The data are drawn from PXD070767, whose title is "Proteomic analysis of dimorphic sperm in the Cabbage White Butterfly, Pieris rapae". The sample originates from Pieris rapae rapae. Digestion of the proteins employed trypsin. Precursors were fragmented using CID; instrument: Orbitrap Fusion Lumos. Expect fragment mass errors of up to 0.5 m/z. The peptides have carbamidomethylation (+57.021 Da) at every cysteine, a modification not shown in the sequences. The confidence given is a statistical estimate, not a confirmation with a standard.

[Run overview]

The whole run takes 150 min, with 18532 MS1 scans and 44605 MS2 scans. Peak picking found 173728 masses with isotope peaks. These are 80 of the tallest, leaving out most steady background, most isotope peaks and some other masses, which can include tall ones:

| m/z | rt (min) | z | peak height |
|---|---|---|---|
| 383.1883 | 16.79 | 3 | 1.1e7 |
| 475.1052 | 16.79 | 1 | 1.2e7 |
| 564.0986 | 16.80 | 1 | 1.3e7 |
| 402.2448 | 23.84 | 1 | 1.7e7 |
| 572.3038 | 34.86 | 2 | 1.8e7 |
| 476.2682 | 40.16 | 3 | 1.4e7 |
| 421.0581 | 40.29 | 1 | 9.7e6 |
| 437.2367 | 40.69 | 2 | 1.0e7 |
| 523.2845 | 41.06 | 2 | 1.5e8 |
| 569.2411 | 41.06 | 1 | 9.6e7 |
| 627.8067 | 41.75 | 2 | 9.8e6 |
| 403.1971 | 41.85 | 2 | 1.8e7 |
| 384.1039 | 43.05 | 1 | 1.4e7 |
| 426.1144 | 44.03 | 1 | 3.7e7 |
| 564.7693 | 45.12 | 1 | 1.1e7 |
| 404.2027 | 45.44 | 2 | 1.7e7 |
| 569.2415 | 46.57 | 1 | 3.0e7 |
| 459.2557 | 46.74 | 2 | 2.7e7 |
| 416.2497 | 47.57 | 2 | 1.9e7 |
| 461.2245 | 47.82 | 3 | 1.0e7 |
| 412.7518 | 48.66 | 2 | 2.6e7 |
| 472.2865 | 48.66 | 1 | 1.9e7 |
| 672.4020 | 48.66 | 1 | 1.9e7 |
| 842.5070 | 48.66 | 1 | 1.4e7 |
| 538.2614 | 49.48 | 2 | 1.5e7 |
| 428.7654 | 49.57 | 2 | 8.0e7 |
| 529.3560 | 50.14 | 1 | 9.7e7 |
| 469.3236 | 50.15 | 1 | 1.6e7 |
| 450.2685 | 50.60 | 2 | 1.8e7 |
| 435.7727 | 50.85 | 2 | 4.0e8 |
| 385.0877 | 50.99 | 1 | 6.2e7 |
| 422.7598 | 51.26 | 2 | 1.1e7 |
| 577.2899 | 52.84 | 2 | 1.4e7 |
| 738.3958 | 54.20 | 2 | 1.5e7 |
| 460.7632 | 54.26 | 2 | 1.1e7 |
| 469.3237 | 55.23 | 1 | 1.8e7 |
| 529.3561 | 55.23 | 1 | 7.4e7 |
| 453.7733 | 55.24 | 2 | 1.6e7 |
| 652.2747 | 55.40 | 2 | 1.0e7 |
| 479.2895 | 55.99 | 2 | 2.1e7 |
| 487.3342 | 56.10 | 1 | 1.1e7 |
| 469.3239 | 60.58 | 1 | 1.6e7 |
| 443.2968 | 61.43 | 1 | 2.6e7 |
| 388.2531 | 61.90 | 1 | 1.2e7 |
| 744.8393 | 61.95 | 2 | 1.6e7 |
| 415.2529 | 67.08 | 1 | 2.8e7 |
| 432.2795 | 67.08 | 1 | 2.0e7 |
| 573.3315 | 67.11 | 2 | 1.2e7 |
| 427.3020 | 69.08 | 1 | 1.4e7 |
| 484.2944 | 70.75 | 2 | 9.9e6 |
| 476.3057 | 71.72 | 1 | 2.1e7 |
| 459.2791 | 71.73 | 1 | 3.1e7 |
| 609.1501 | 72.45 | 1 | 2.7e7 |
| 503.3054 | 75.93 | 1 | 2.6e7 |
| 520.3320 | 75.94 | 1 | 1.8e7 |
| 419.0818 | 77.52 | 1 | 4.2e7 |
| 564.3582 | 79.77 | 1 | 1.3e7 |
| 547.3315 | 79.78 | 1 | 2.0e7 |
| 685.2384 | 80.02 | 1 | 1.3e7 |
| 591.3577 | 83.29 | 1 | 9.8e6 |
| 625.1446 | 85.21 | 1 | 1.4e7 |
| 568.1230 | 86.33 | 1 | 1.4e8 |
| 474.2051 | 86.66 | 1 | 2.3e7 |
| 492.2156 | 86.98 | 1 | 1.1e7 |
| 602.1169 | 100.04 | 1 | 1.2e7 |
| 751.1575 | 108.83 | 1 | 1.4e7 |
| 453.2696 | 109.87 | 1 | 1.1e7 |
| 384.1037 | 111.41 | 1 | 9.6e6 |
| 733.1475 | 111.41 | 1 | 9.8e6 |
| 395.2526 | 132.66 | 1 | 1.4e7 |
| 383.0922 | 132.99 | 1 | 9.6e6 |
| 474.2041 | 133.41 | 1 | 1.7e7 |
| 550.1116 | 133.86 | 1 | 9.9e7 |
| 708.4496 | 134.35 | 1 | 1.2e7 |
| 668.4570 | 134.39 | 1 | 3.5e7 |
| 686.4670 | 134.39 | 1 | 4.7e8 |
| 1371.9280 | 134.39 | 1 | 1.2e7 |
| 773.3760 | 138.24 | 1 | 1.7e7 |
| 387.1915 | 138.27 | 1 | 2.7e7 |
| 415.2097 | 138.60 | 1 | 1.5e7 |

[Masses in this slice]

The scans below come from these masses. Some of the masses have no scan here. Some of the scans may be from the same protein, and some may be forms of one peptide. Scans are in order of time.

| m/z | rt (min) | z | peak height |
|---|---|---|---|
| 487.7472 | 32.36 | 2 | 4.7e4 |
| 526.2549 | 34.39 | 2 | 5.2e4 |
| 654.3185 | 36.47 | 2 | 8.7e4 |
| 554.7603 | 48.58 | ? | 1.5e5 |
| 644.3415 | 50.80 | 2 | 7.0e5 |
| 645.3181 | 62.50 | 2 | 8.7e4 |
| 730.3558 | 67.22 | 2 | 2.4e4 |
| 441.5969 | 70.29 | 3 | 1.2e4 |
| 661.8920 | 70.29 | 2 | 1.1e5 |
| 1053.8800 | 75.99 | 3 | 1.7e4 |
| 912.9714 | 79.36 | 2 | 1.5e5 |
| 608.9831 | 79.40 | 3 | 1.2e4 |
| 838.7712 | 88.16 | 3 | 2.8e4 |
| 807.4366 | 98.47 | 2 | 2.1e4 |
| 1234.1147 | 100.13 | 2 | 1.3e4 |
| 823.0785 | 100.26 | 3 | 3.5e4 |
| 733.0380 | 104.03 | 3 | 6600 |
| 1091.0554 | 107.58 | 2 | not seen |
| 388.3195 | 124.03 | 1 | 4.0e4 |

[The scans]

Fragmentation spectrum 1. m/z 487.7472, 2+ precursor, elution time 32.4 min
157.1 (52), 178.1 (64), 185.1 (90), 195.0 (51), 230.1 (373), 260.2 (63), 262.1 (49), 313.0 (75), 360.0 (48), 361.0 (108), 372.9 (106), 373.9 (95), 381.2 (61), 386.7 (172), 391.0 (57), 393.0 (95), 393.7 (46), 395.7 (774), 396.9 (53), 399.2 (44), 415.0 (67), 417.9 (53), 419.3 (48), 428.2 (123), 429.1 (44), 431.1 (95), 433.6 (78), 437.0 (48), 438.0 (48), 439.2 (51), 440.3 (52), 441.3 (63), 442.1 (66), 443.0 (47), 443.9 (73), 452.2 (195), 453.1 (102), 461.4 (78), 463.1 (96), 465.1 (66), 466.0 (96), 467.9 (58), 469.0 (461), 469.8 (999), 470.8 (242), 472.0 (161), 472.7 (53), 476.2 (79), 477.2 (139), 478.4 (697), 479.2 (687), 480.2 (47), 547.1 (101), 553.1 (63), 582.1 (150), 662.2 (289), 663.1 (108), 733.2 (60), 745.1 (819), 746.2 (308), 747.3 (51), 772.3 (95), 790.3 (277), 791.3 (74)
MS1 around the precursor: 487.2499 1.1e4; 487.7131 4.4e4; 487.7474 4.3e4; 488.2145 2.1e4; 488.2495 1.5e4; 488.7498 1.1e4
Assignments: 395.7 is y7++ | 478.4 is precursor-H2O++ | 662.2 is y6 | 790.3 is y7 | 452.2 is y8++ | 428.2 is b4 | 663.1 is y6 isotope | 361.0 is y3 | 547.1 is y5 | 772.3 is y7-H2O or a8 | 185.1 is b2 | 313.0 is b3 | 791.3 is y7 isotope | 262.1 is y2 | 429.1 is b4 isotope
Likeliest peptide: ALQDGEVSR (prob. 75%)
From: Heat shock protein 70-6 (Hsp70-6, A0A8F2PYW2, Pieris rapae), if the peptide is right

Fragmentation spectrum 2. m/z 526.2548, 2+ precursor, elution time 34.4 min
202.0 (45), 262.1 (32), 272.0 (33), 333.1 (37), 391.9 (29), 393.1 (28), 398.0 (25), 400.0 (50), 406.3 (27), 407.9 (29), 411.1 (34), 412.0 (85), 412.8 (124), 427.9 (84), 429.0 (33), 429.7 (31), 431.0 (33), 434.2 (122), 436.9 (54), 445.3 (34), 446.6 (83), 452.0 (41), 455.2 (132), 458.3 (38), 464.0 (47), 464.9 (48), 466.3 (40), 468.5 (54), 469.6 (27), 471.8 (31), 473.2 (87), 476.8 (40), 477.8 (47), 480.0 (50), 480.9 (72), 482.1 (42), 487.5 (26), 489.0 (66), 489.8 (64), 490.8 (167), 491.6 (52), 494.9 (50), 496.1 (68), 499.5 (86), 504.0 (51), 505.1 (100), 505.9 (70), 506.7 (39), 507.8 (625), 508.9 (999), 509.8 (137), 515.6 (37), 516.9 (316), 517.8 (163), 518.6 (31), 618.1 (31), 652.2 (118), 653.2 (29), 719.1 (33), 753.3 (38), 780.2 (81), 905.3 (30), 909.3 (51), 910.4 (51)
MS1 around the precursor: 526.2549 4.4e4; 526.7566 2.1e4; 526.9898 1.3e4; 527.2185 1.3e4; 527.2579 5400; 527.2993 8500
Assignments: 516.9 is precursor-H2O++ | 490.8 is y9++ | 455.2 is y8++ | 434.2 is y4 | 652.2 is y6 | 505.1 is y5 | 780.2 is y7 | 909.3 is y8 | 400.0 is b4 | 333.1 is y3 | 272.0 is b3 | 719.1 is b7 | 262.1 is y2 | 618.1 is b6 | 905.3 is b9 | 653.2 is y6 isotope
Likeliest peptide: AAEQFATADK (prob. 99%)
From: Heat shock protein 70-6 (Hsp70-6, A0A8F2PYW2, Pieris rapae)

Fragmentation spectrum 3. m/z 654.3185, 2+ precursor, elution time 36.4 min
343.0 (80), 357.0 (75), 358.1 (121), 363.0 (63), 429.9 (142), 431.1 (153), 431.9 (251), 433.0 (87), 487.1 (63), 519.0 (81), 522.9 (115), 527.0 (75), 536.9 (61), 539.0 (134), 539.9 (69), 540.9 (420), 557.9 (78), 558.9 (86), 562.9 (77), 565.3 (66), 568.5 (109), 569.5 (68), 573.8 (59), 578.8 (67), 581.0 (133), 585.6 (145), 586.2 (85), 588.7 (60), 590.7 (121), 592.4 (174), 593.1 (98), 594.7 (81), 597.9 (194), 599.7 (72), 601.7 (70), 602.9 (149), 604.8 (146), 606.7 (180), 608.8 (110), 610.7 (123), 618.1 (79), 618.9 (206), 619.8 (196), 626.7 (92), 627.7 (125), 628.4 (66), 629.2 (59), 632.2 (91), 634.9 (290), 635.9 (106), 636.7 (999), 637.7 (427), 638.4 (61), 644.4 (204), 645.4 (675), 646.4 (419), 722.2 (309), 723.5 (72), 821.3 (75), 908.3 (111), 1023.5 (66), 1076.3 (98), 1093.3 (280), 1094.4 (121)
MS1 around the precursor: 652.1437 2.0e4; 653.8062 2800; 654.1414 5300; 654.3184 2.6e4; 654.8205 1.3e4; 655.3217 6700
Assignments: 645.4 is precursor-H2O++ | 722.2 is y6 | 1093.3 is y10 | 597.9 is y11++ | 1094.4 is y10 isotope | 908.3 is y8 | 586.2 is b6 | 821.3 is y7 | 363.0 is y3 | 487.1 is b5
Likeliest peptide: ITANSVETEESK (prob. 99%)
From: Uncharacterized protein (A0A220K8M6, Pieris rapae)

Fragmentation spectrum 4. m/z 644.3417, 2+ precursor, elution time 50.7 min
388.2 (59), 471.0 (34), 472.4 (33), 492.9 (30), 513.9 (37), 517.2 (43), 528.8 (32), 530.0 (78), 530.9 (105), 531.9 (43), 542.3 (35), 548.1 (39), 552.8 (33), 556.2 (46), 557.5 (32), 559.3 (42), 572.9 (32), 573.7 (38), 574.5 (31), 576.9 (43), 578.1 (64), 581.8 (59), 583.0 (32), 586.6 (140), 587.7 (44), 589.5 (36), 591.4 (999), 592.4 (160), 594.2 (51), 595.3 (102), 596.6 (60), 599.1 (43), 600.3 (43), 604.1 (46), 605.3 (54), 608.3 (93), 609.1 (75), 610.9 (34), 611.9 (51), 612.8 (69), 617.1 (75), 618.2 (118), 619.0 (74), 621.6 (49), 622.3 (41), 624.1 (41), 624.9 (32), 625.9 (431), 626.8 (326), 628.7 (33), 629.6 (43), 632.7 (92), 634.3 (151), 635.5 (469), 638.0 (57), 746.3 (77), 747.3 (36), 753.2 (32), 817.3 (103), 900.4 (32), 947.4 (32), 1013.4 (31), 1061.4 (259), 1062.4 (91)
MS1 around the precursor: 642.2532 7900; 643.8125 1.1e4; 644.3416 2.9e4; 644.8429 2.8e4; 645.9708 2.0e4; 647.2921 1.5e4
Assignments: 635.5 is precursor-H2O++ | 586.6 is y10++ | 746.3 is y6 | 388.2 is y3 | 747.3 is y6 isotope | 900.4 is b8 | 1013.4 is b9
Likeliest peptide: DEPVTEKTLQK (prob. 30%)
From: Uncharacterized protein (PIBRA_LOCUS2124, A0A9P0SXR6, Pieris brassicae), if the peptide is right

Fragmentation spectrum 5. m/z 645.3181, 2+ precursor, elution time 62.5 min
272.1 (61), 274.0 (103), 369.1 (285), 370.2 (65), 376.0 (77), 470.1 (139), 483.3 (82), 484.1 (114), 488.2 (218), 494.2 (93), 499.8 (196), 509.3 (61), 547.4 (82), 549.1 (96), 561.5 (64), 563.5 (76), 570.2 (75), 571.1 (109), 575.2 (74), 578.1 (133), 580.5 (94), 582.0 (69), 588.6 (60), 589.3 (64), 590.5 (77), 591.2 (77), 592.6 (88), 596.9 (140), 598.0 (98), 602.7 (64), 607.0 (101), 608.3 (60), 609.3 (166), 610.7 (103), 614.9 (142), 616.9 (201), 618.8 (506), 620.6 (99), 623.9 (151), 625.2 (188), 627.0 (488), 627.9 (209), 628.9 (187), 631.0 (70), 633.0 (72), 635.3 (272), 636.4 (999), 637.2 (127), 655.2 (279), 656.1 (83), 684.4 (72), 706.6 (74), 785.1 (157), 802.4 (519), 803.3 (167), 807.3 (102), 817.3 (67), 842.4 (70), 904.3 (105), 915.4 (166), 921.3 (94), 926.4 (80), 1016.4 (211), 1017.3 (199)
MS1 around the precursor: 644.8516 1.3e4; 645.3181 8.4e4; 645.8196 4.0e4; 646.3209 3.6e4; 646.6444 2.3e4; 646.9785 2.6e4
Assignments: 636.4 is precursor-H2O++ | 802.4 is y7 | 369.1 is y3 | 655.2 is y6 | 635.3 is b5 | 488.2 is b4 | 1016.4 is y9 | 803.3 is y7 isotope | 915.4 is y8 | 470.1 is b4-H2O | 904.3 is b8-NH3 | 274.0 is b2 | 807.3 is b7 | 921.3 is b8 | 656.1 is y6 isotope | 483.3 is y4 | 370.2 is y3 isotope | 272.1 is y2
Likeliest peptide: ICTIFGDNPPR (prob. 99%)
From: Uncharacterized protein (PMACD_LOCUS1445, A0A821M750, Pieris macdunnoughi)

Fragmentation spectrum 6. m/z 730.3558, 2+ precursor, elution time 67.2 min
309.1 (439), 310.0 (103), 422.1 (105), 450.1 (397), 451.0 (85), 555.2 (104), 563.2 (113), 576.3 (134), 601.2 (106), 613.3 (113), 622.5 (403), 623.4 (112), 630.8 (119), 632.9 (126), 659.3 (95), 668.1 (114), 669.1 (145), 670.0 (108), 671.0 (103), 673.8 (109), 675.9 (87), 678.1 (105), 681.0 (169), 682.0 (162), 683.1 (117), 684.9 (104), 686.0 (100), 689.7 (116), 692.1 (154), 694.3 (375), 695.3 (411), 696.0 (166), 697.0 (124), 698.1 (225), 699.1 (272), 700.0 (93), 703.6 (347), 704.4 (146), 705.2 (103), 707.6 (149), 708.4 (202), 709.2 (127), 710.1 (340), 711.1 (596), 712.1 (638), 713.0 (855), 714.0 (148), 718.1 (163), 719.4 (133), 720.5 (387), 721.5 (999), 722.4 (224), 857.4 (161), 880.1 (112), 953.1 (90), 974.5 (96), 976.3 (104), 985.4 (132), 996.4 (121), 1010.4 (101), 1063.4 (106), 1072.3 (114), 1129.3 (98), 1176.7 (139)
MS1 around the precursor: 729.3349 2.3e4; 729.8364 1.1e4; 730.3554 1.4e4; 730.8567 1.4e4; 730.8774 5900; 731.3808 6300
Assignments: 721.5 is precursor-H2O++ | 622.5 is y11++ | 450.1 is y4 | 710.1 is y6 | 857.4 is y7 | 985.4 is y8 | 1072.3 is y9 | 563.2 is y5 | 1010.4 is b9 | 1129.3 is y10 | 451.0 is y4 isotope
Likeliest peptide: DTNGSQFFITTTK (prob. 99%)
From: Peptidyl-prolyl cis-trans isomerase (PIBRA_LOCUS7107, A0A9P0TDJ2, Pieris brassicae)

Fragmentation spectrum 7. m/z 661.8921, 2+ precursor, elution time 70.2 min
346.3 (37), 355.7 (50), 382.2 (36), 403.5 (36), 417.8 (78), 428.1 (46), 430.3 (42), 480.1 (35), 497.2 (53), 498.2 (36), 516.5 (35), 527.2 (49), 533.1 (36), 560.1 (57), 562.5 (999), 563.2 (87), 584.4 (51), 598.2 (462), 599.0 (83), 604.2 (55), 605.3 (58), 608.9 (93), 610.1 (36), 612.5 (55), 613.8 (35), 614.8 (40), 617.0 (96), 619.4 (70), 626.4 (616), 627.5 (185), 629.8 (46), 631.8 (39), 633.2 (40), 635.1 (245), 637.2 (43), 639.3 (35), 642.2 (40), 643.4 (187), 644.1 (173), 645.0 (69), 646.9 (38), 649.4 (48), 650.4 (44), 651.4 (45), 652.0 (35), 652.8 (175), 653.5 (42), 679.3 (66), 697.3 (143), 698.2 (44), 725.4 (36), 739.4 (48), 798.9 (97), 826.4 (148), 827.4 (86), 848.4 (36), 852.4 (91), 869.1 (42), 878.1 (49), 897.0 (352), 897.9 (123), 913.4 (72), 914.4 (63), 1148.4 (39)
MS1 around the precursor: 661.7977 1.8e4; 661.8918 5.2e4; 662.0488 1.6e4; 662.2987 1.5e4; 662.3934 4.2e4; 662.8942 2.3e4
Assignments: 562.5 is y11++ | 626.4 is y6 | 598.2 is y12++ | 627.5 is y6 isotope | 652.8 is precursor-H2O++ | 826.4 is y8 | 697.3 is b8 | 827.4 is y8 isotope | 913.4 is y9 | 679.3 is b8-H2O | 497.2 is b6 | 584.4 is b7 | 739.4 is y7 | 698.2 is b8 isotope | 430.3 is y4 | 382.2 is a5
Likeliest peptide: AGAPISSIPVAAIR (prob. 99%)
From: Dihydrolipoyllysine-residue succinyltransferase component of 2-oxoglutarate dehydrogenase complex, mitochondrial (PMACD_LOCUS14708, A0A821XEM8, Pieris macdunnoughi)

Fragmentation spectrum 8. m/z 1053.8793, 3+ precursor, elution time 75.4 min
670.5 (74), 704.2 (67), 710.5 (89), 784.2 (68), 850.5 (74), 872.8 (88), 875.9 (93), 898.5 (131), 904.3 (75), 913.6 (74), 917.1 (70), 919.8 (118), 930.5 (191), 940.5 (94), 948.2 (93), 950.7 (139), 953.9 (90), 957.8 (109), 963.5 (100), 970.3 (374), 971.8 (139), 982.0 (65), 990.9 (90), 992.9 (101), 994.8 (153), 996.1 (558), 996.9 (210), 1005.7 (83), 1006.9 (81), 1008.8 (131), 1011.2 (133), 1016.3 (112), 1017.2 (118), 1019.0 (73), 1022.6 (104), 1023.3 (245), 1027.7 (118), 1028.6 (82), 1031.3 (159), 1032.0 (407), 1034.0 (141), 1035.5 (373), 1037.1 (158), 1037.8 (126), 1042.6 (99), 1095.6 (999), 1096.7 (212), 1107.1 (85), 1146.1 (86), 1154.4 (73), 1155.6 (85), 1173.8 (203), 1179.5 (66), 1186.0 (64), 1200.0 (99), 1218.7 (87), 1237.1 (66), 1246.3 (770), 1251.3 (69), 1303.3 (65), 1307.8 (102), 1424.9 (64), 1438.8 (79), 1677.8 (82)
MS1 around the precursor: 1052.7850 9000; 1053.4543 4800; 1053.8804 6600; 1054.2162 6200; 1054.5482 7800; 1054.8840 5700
Assignments: 1095.6 is y26++ | 996.1 is y23++ | 1032.0 is y24++ | 970.3 is b10 | 1173.8 is y28++ | 1027.7 is b11 | 940.5 is y33+++ | 1028.6 is b11 isotope | 670.5 is b6 | 917.1 is b22++ | 784.2 is y17++
Likeliest peptide: DLITNIGSGVGAAPAAGGAPAAAAAAPAAEAAKEEK (prob. 90%)
From: Large ribosomal subunit protein P1 (PIBRA_LOCUS1925, A0A9P0SYP0, Pieris brassicae)

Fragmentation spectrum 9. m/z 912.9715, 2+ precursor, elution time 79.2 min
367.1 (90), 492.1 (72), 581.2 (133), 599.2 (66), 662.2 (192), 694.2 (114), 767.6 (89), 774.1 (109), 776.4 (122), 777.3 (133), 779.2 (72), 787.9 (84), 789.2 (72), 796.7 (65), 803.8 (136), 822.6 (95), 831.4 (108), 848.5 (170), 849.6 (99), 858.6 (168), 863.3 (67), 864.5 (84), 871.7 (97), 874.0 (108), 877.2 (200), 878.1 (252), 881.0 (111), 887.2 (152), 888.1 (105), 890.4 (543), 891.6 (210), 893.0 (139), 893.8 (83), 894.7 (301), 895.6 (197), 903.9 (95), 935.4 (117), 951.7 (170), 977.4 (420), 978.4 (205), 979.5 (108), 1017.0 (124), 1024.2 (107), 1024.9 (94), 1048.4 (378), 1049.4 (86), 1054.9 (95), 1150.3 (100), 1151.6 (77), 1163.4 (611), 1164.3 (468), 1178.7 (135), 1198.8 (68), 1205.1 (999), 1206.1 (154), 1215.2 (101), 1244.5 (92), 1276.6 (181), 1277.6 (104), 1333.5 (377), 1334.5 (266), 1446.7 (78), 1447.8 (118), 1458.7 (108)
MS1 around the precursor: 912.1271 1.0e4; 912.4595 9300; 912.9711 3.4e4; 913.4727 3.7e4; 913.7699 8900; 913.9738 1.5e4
Assignments: 1163.4 is y11 | 890.4 is y8 | 1164.3 is y11 isotope | 977.4 is y9 | 1048.4 is y10 | 1333.5 is y13 | 1334.5 is y13 isotope | 978.4 is y9 isotope | 662.2 is b6 | 1276.6 is y12 | 777.3 is b7 | 581.2 is y5 | 776.4 is y7-NH3 | 935.4 is b9 | 694.2 is y6 | 831.4 is y16++ | 1458.7 is b14 | 1277.6 is y12 isotope | 903.9 is precursor-H2O++ | 1244.5 is b12 | 367.1 is y3 | 1049.4 is y10 isotope | 787.9 is y15++ | 1446.7 is y14 | 492.1 is b4
Likeliest peptide: YSQLGLDASPVIDVGYK (prob. 99%)
From: Uncharacterized protein (PMACD_LOCUS1445, A0A821M750, Pieris macdunnoughi)

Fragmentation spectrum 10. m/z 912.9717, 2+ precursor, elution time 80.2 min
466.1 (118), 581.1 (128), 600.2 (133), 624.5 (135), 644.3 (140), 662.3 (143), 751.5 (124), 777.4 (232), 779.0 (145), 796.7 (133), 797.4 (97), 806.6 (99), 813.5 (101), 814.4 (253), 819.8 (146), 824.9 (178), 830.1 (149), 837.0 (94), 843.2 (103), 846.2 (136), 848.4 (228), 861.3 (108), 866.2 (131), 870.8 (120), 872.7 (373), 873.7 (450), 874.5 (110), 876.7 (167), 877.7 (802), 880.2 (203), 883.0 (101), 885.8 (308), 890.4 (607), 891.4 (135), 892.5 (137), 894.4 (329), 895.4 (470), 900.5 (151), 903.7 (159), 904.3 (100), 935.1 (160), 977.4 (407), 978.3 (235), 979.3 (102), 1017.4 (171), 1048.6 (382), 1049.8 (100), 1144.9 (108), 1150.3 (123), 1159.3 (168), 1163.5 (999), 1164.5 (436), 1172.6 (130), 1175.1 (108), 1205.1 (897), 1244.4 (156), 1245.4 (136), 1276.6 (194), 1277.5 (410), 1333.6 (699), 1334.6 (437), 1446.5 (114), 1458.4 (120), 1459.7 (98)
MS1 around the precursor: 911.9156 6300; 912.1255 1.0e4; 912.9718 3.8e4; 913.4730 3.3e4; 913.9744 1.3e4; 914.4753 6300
The same precursor as scan 9. Shared peaks include that scan's b7, y5, y8, y9, y10, y11, y12 and y13.
Assignments: 1163.5 is y11 | 1333.6 is y13 | 890.4 is y8 | 1334.6 is y13 isotope | 1164.5 is y11 isotope | 977.4 is y9 | 1048.6 is y10 | 978.3 is y9 isotope | 777.4 is b7 | 848.4 is b8 | 1276.6 is y12 | 662.3 is b6 | 644.3 is b6-H2O | 891.4 is y8 isotope | 581.1 is y5 | 466.1 is y4
Likeliest peptide: YSQLGLDASPVIDVGYK (prob. 99%)
From: Uncharacterized protein (PMACD_LOCUS1445, A0A821M750, Pieris macdunnoughi)

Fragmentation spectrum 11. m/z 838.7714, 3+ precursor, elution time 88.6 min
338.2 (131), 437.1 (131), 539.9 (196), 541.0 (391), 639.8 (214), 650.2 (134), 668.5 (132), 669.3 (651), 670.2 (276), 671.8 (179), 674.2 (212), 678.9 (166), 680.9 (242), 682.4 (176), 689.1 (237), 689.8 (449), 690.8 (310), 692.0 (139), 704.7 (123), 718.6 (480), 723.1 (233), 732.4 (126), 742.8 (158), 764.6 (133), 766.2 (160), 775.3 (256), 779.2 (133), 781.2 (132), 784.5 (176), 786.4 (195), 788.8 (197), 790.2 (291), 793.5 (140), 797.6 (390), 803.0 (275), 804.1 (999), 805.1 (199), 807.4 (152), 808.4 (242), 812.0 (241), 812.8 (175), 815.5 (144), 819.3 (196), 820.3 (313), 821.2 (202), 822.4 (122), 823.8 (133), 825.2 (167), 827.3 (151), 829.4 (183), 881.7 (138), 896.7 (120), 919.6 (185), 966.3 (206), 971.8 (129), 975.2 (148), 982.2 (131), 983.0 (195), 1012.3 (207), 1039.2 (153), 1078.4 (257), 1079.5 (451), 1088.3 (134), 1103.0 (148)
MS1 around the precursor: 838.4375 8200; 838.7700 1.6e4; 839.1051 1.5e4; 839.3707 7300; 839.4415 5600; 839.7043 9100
Assignments: 669.3 is b14++ | 718.6 is b15++ | 1079.5 is b22-H2O++ | 1078.4 is y9 | 775.3 is b16++ or y6-H2O | 829.4 is y15++ | 1039.2 is b21++ | 793.5 is y6 | 781.2 is y14++ | 437.1 is y3 | 338.2 is y2
Likeliest peptide: AAASALQDQPVVNAVIDGNEIVYR as its M+1 isotope (prob. 30%)
From: Dihydrolipoyllysine-residue succinyltransferase component of 2-oxoglutarate dehydrogenase complex, mitochondrial (PMACD_LOCUS14708, A0A821XEM8, Pieris macdunnoughi), if the peptide is right

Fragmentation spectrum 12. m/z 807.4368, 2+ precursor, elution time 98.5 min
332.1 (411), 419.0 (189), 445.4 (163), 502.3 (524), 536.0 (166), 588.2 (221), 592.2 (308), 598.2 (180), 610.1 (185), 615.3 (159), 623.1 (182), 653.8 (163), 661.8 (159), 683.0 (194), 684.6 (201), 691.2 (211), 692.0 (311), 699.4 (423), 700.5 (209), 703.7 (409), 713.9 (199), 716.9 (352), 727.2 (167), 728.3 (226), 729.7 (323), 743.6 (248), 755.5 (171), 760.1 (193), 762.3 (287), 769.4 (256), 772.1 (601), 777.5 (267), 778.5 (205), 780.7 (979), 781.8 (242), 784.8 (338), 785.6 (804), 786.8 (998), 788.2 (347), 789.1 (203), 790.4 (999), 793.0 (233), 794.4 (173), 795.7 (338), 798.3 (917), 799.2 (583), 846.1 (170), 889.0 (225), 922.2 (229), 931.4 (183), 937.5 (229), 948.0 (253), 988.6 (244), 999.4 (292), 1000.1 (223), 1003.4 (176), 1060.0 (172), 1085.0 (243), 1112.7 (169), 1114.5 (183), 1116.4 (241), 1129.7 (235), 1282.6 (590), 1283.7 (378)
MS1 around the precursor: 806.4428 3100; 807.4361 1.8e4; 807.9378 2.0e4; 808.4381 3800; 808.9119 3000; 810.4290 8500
Assignments: 798.3 is precursor-H2O++ | 1282.6 is b11 | 502.3 is y5 | 332.1 is y3 | 1283.7 is b11 isotope | 999.4 is b8 | 1129.7 is y10 | 728.3 is y7 | 598.2 is b5 | 1112.7 is b9 or y10-NH3 | 445.4 is y4 | 615.3 is y6
Likeliest peptide: [Acetyl]-SNIQLQCLLGIQGK (prob. 99%)
From: Proteasome subunit beta (PIBRA_LOCUS10803, A0A9P0TSN4, Pieris brassicae)

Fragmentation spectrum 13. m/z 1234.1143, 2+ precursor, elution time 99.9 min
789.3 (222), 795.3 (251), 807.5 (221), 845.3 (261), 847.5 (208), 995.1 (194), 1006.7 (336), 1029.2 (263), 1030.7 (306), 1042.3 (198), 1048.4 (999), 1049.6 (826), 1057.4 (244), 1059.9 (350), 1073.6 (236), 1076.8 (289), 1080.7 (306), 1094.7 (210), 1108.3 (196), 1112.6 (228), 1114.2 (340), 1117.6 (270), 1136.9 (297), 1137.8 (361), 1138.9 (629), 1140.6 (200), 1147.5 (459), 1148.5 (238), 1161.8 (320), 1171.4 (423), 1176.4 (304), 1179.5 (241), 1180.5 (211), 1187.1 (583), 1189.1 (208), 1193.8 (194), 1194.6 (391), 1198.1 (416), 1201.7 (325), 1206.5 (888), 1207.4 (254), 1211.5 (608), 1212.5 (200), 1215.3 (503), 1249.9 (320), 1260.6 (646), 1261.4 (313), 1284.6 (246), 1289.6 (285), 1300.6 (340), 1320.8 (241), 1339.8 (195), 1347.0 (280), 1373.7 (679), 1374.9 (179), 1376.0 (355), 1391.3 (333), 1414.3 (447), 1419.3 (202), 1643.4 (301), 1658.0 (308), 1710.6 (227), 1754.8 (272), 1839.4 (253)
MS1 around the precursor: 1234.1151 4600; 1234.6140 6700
Assignments: 1048.4 is y10 | 1049.6 is y10 isotope | 1373.7 is y13 | 1260.6 is y12 | 1147.5 is y11 | 1261.4 is y12 isotope | 1320.8 is b12 | 1148.5 is y11 isotope | 789.3 is b7-H2O | 807.5 is b7 | 1094.7 is b10 | 1042.3 is y19++
Likeliest peptide: AELACVYSSLILVDDDVAVTGEK (prob. 90%)
From: Large ribosomal subunit protein P1 (PIBRA_LOCUS1925, A0A9P0SYP0, Pieris brassicae)

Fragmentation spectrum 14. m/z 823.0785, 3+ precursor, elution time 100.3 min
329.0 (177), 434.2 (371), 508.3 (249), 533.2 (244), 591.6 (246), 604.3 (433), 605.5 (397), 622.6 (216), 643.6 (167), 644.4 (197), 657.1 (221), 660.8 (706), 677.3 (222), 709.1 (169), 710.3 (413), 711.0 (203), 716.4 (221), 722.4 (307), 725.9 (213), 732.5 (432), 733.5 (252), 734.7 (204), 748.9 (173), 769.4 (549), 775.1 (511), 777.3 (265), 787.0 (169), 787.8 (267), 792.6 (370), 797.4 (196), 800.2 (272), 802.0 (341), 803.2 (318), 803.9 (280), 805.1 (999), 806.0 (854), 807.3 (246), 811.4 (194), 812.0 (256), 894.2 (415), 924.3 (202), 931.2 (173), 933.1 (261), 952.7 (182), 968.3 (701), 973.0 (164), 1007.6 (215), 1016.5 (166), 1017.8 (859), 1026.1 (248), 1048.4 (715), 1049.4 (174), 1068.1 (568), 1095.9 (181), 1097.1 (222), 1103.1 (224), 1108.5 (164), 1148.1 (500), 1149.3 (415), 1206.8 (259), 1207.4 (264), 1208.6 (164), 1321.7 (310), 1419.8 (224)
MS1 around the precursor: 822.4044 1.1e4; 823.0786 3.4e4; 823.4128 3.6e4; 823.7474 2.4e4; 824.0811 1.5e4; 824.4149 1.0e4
Assignments: 1017.8 is b19++ | 1048.4 is y10 | 660.8 is b12++ | 968.3 is b18++ | 1068.1 is b20++ | 604.3 is y6 | 894.2 is b8 | 710.3 is b13++ | 434.2 is y4 | 787.8 is y15++ | 1207.4 is b11 | 807.3 is b7 | 533.2 is y5 | 1419.8 is b13 | 644.4 is b6 | 1049.4 is y10 isotope
Likeliest peptide: AELACVYSSLILVDDDVAVTGEK (prob. 90%)
From: Large ribosomal subunit protein P1 (PIBRA_LOCUS1925, A0A9P0SYP0, Pieris brassicae)

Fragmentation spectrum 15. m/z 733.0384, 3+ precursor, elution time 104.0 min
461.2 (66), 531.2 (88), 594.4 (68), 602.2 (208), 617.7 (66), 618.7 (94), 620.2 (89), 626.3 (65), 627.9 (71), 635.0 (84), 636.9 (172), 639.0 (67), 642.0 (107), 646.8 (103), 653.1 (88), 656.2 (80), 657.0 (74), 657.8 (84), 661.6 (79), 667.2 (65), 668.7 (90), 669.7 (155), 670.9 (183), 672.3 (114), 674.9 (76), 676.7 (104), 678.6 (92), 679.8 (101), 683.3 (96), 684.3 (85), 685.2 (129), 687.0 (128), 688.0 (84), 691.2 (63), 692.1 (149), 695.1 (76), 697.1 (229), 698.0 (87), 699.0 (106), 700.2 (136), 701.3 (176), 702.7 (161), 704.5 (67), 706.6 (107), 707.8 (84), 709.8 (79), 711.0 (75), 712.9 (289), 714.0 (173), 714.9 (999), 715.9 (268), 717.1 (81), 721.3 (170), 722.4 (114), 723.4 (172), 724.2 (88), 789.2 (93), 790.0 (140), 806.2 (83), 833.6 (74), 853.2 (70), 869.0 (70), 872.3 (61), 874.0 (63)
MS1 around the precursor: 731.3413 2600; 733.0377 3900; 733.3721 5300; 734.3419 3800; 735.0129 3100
Assignments: 602.2 is y6 | 701.3 is y7 | 636.9 is y12++ | 642.0 is b11++ | 531.2 is y5 | 691.2 is b6
Likeliest peptide: NVQTM[Oxidation]TYADIELTVAALAEK (prob. 90%)
From: Dihydrolipoyllysine-residue succinyltransferase component of 2-oxoglutarate dehydrogenase complex, mitochondrial (PMACD_LOCUS14708, A0A821XEM8, Pieris macdunnoughi)

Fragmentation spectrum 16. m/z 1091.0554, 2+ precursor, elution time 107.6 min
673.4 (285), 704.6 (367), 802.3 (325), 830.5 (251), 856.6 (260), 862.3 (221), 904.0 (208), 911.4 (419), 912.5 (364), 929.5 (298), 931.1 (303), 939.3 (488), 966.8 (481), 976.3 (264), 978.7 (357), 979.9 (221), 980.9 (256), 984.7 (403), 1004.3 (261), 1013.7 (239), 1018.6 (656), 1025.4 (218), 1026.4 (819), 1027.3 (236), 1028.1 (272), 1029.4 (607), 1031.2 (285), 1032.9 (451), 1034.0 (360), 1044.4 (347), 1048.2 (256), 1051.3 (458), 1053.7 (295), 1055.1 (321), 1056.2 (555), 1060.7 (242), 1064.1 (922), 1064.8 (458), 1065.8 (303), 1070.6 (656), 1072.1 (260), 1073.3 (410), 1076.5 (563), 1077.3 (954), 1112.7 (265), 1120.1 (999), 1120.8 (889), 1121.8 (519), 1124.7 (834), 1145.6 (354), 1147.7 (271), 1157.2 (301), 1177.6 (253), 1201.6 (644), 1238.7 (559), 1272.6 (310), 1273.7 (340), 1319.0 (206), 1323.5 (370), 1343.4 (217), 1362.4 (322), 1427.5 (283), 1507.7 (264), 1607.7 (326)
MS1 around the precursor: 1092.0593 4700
Assignments: 984.7 is y18++ | 1044.4 is y10 | 1607.7 is y15 | 802.3 is y8 | 1272.6 is y12
Likeliest peptide: NVQTMTYADIELTVAALAEK (prob. 90%)
From: Dihydrolipoyllysine-residue succinyltransferase component of 2-oxoglutarate dehydrogenase complex, mitochondrial (PMACD_LOCUS14708, A0A821XEM8, Pieris macdunnoughi)

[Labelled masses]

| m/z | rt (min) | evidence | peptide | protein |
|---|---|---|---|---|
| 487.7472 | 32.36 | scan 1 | ALQDGEVSR (uncertain) | Hsp70-6, if the peptide is right |
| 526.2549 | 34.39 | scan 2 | AAEQFATADK | Hsp70-6 |
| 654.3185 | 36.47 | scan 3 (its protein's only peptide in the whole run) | ITANSVETEESK | Uncharacterized protein (A0A220K8M6) (rests on one peptide) |
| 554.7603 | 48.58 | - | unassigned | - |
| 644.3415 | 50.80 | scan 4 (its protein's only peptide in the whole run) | DEPVTEKTLQK (only a guess) | Uncharacterized protein (A0A9P0SXR6), if the peptide is right (rests on one peptide) |
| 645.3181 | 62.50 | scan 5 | ICTIFGDNPPR | Uncharacterized protein (A0A821M750) |
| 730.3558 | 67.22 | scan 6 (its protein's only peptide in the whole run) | DTNGSQFFITTTK | Peptidyl-prolyl cis-trans isomerase (A0A9P0TDJ2) (rests on one peptide) |
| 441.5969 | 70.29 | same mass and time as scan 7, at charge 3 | AGAPISSIPVAAIR | Dihydrolipoyllysine-residue succinyltransferase component of 2-oxoglutarate dehydrogenase complex, mitochondrial (A0A821XEM8) |
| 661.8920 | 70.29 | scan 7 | AGAPISSIPVAAIR | Dihydrolipoyllysine-residue succinyltransferase component of 2-oxoglutarate dehydrogenase complex, mitochondrial (A0A821XEM8) |
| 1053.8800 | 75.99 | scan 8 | DLITNIGSGVGAAPAAGGAPAAAAAAPAAEAAKEEK | Large ribosomal subunit protein P1 (A0A9P0SYP0) |
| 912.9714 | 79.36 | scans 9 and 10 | YSQLGLDASPVIDVGYK | Uncharacterized protein (A0A821M750) |
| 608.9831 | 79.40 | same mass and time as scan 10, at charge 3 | YSQLGLDASPVIDVGYK | Uncharacterized protein (A0A821M750) |
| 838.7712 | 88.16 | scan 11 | AAASALQDQPVVNAVIDGNEIVYR as its M+1 isotope (only a guess) | Dihydrolipoyllysine-residue succinyltransferase component of 2-oxoglutarate dehydrogenase complex, mitochondrial (A0A821XEM8), if the peptide is right |
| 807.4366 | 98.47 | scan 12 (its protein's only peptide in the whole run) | [Acetyl]-SNIQLQCLLGIQGK | Proteasome subunit beta (A0A9P0TSN4) (rests on one peptide) |
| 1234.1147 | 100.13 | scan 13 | AELACVYSSLILVDDDVAVTGEK | Large ribosomal subunit protein P1 (A0A9P0SYP0) |
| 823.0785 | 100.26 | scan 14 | AELACVYSSLILVDDDVAVTGEK | Large ribosomal subunit protein P1 (A0A9P0SYP0) |
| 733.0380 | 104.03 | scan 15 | NVQTM[Oxidation]TYADIELTVAALAEK | Dihydrolipoyllysine-residue succinyltransferase component of 2-oxoglutarate dehydrogenase complex, mitochondrial (A0A821XEM8) |
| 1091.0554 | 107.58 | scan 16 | NVQTMTYADIELTVAALAEK | Dihydrolipoyllysine-residue succinyltransferase component of 2-oxoglutarate dehydrogenase complex, mitochondrial (A0A821XEM8) |
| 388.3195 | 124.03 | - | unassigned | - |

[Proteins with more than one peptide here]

- Scans 5, 9 and 10: 2 peptides of Uncharacterized protein (PMACD_LOCUS1445, A0A821M750, Pieris macdunnoughi). These scans cover residues 121-137 and 152-162 of its 215 residues.
- Scans 7, 15 and 16: 2 peptides of Dihydrolipoyllysine-residue succinyltransferase component of 2-oxoglutarate dehydrogenase complex, mitochondrial (PMACD_LOCUS14708, A0A821XEM8, Pieris macdunnoughi). These scans cover residues 197-210 and 347-366 of its 466 residues. Scan 11 may belong here too.
- Scans 8, 13 and 14: 2 peptides of Large ribosomal subunit protein P1 (PIBRA_LOCUS1925, A0A9P0SYP0, Pieris brassicae). These scans cover residues 5-27 and 58-93 of its 112 residues.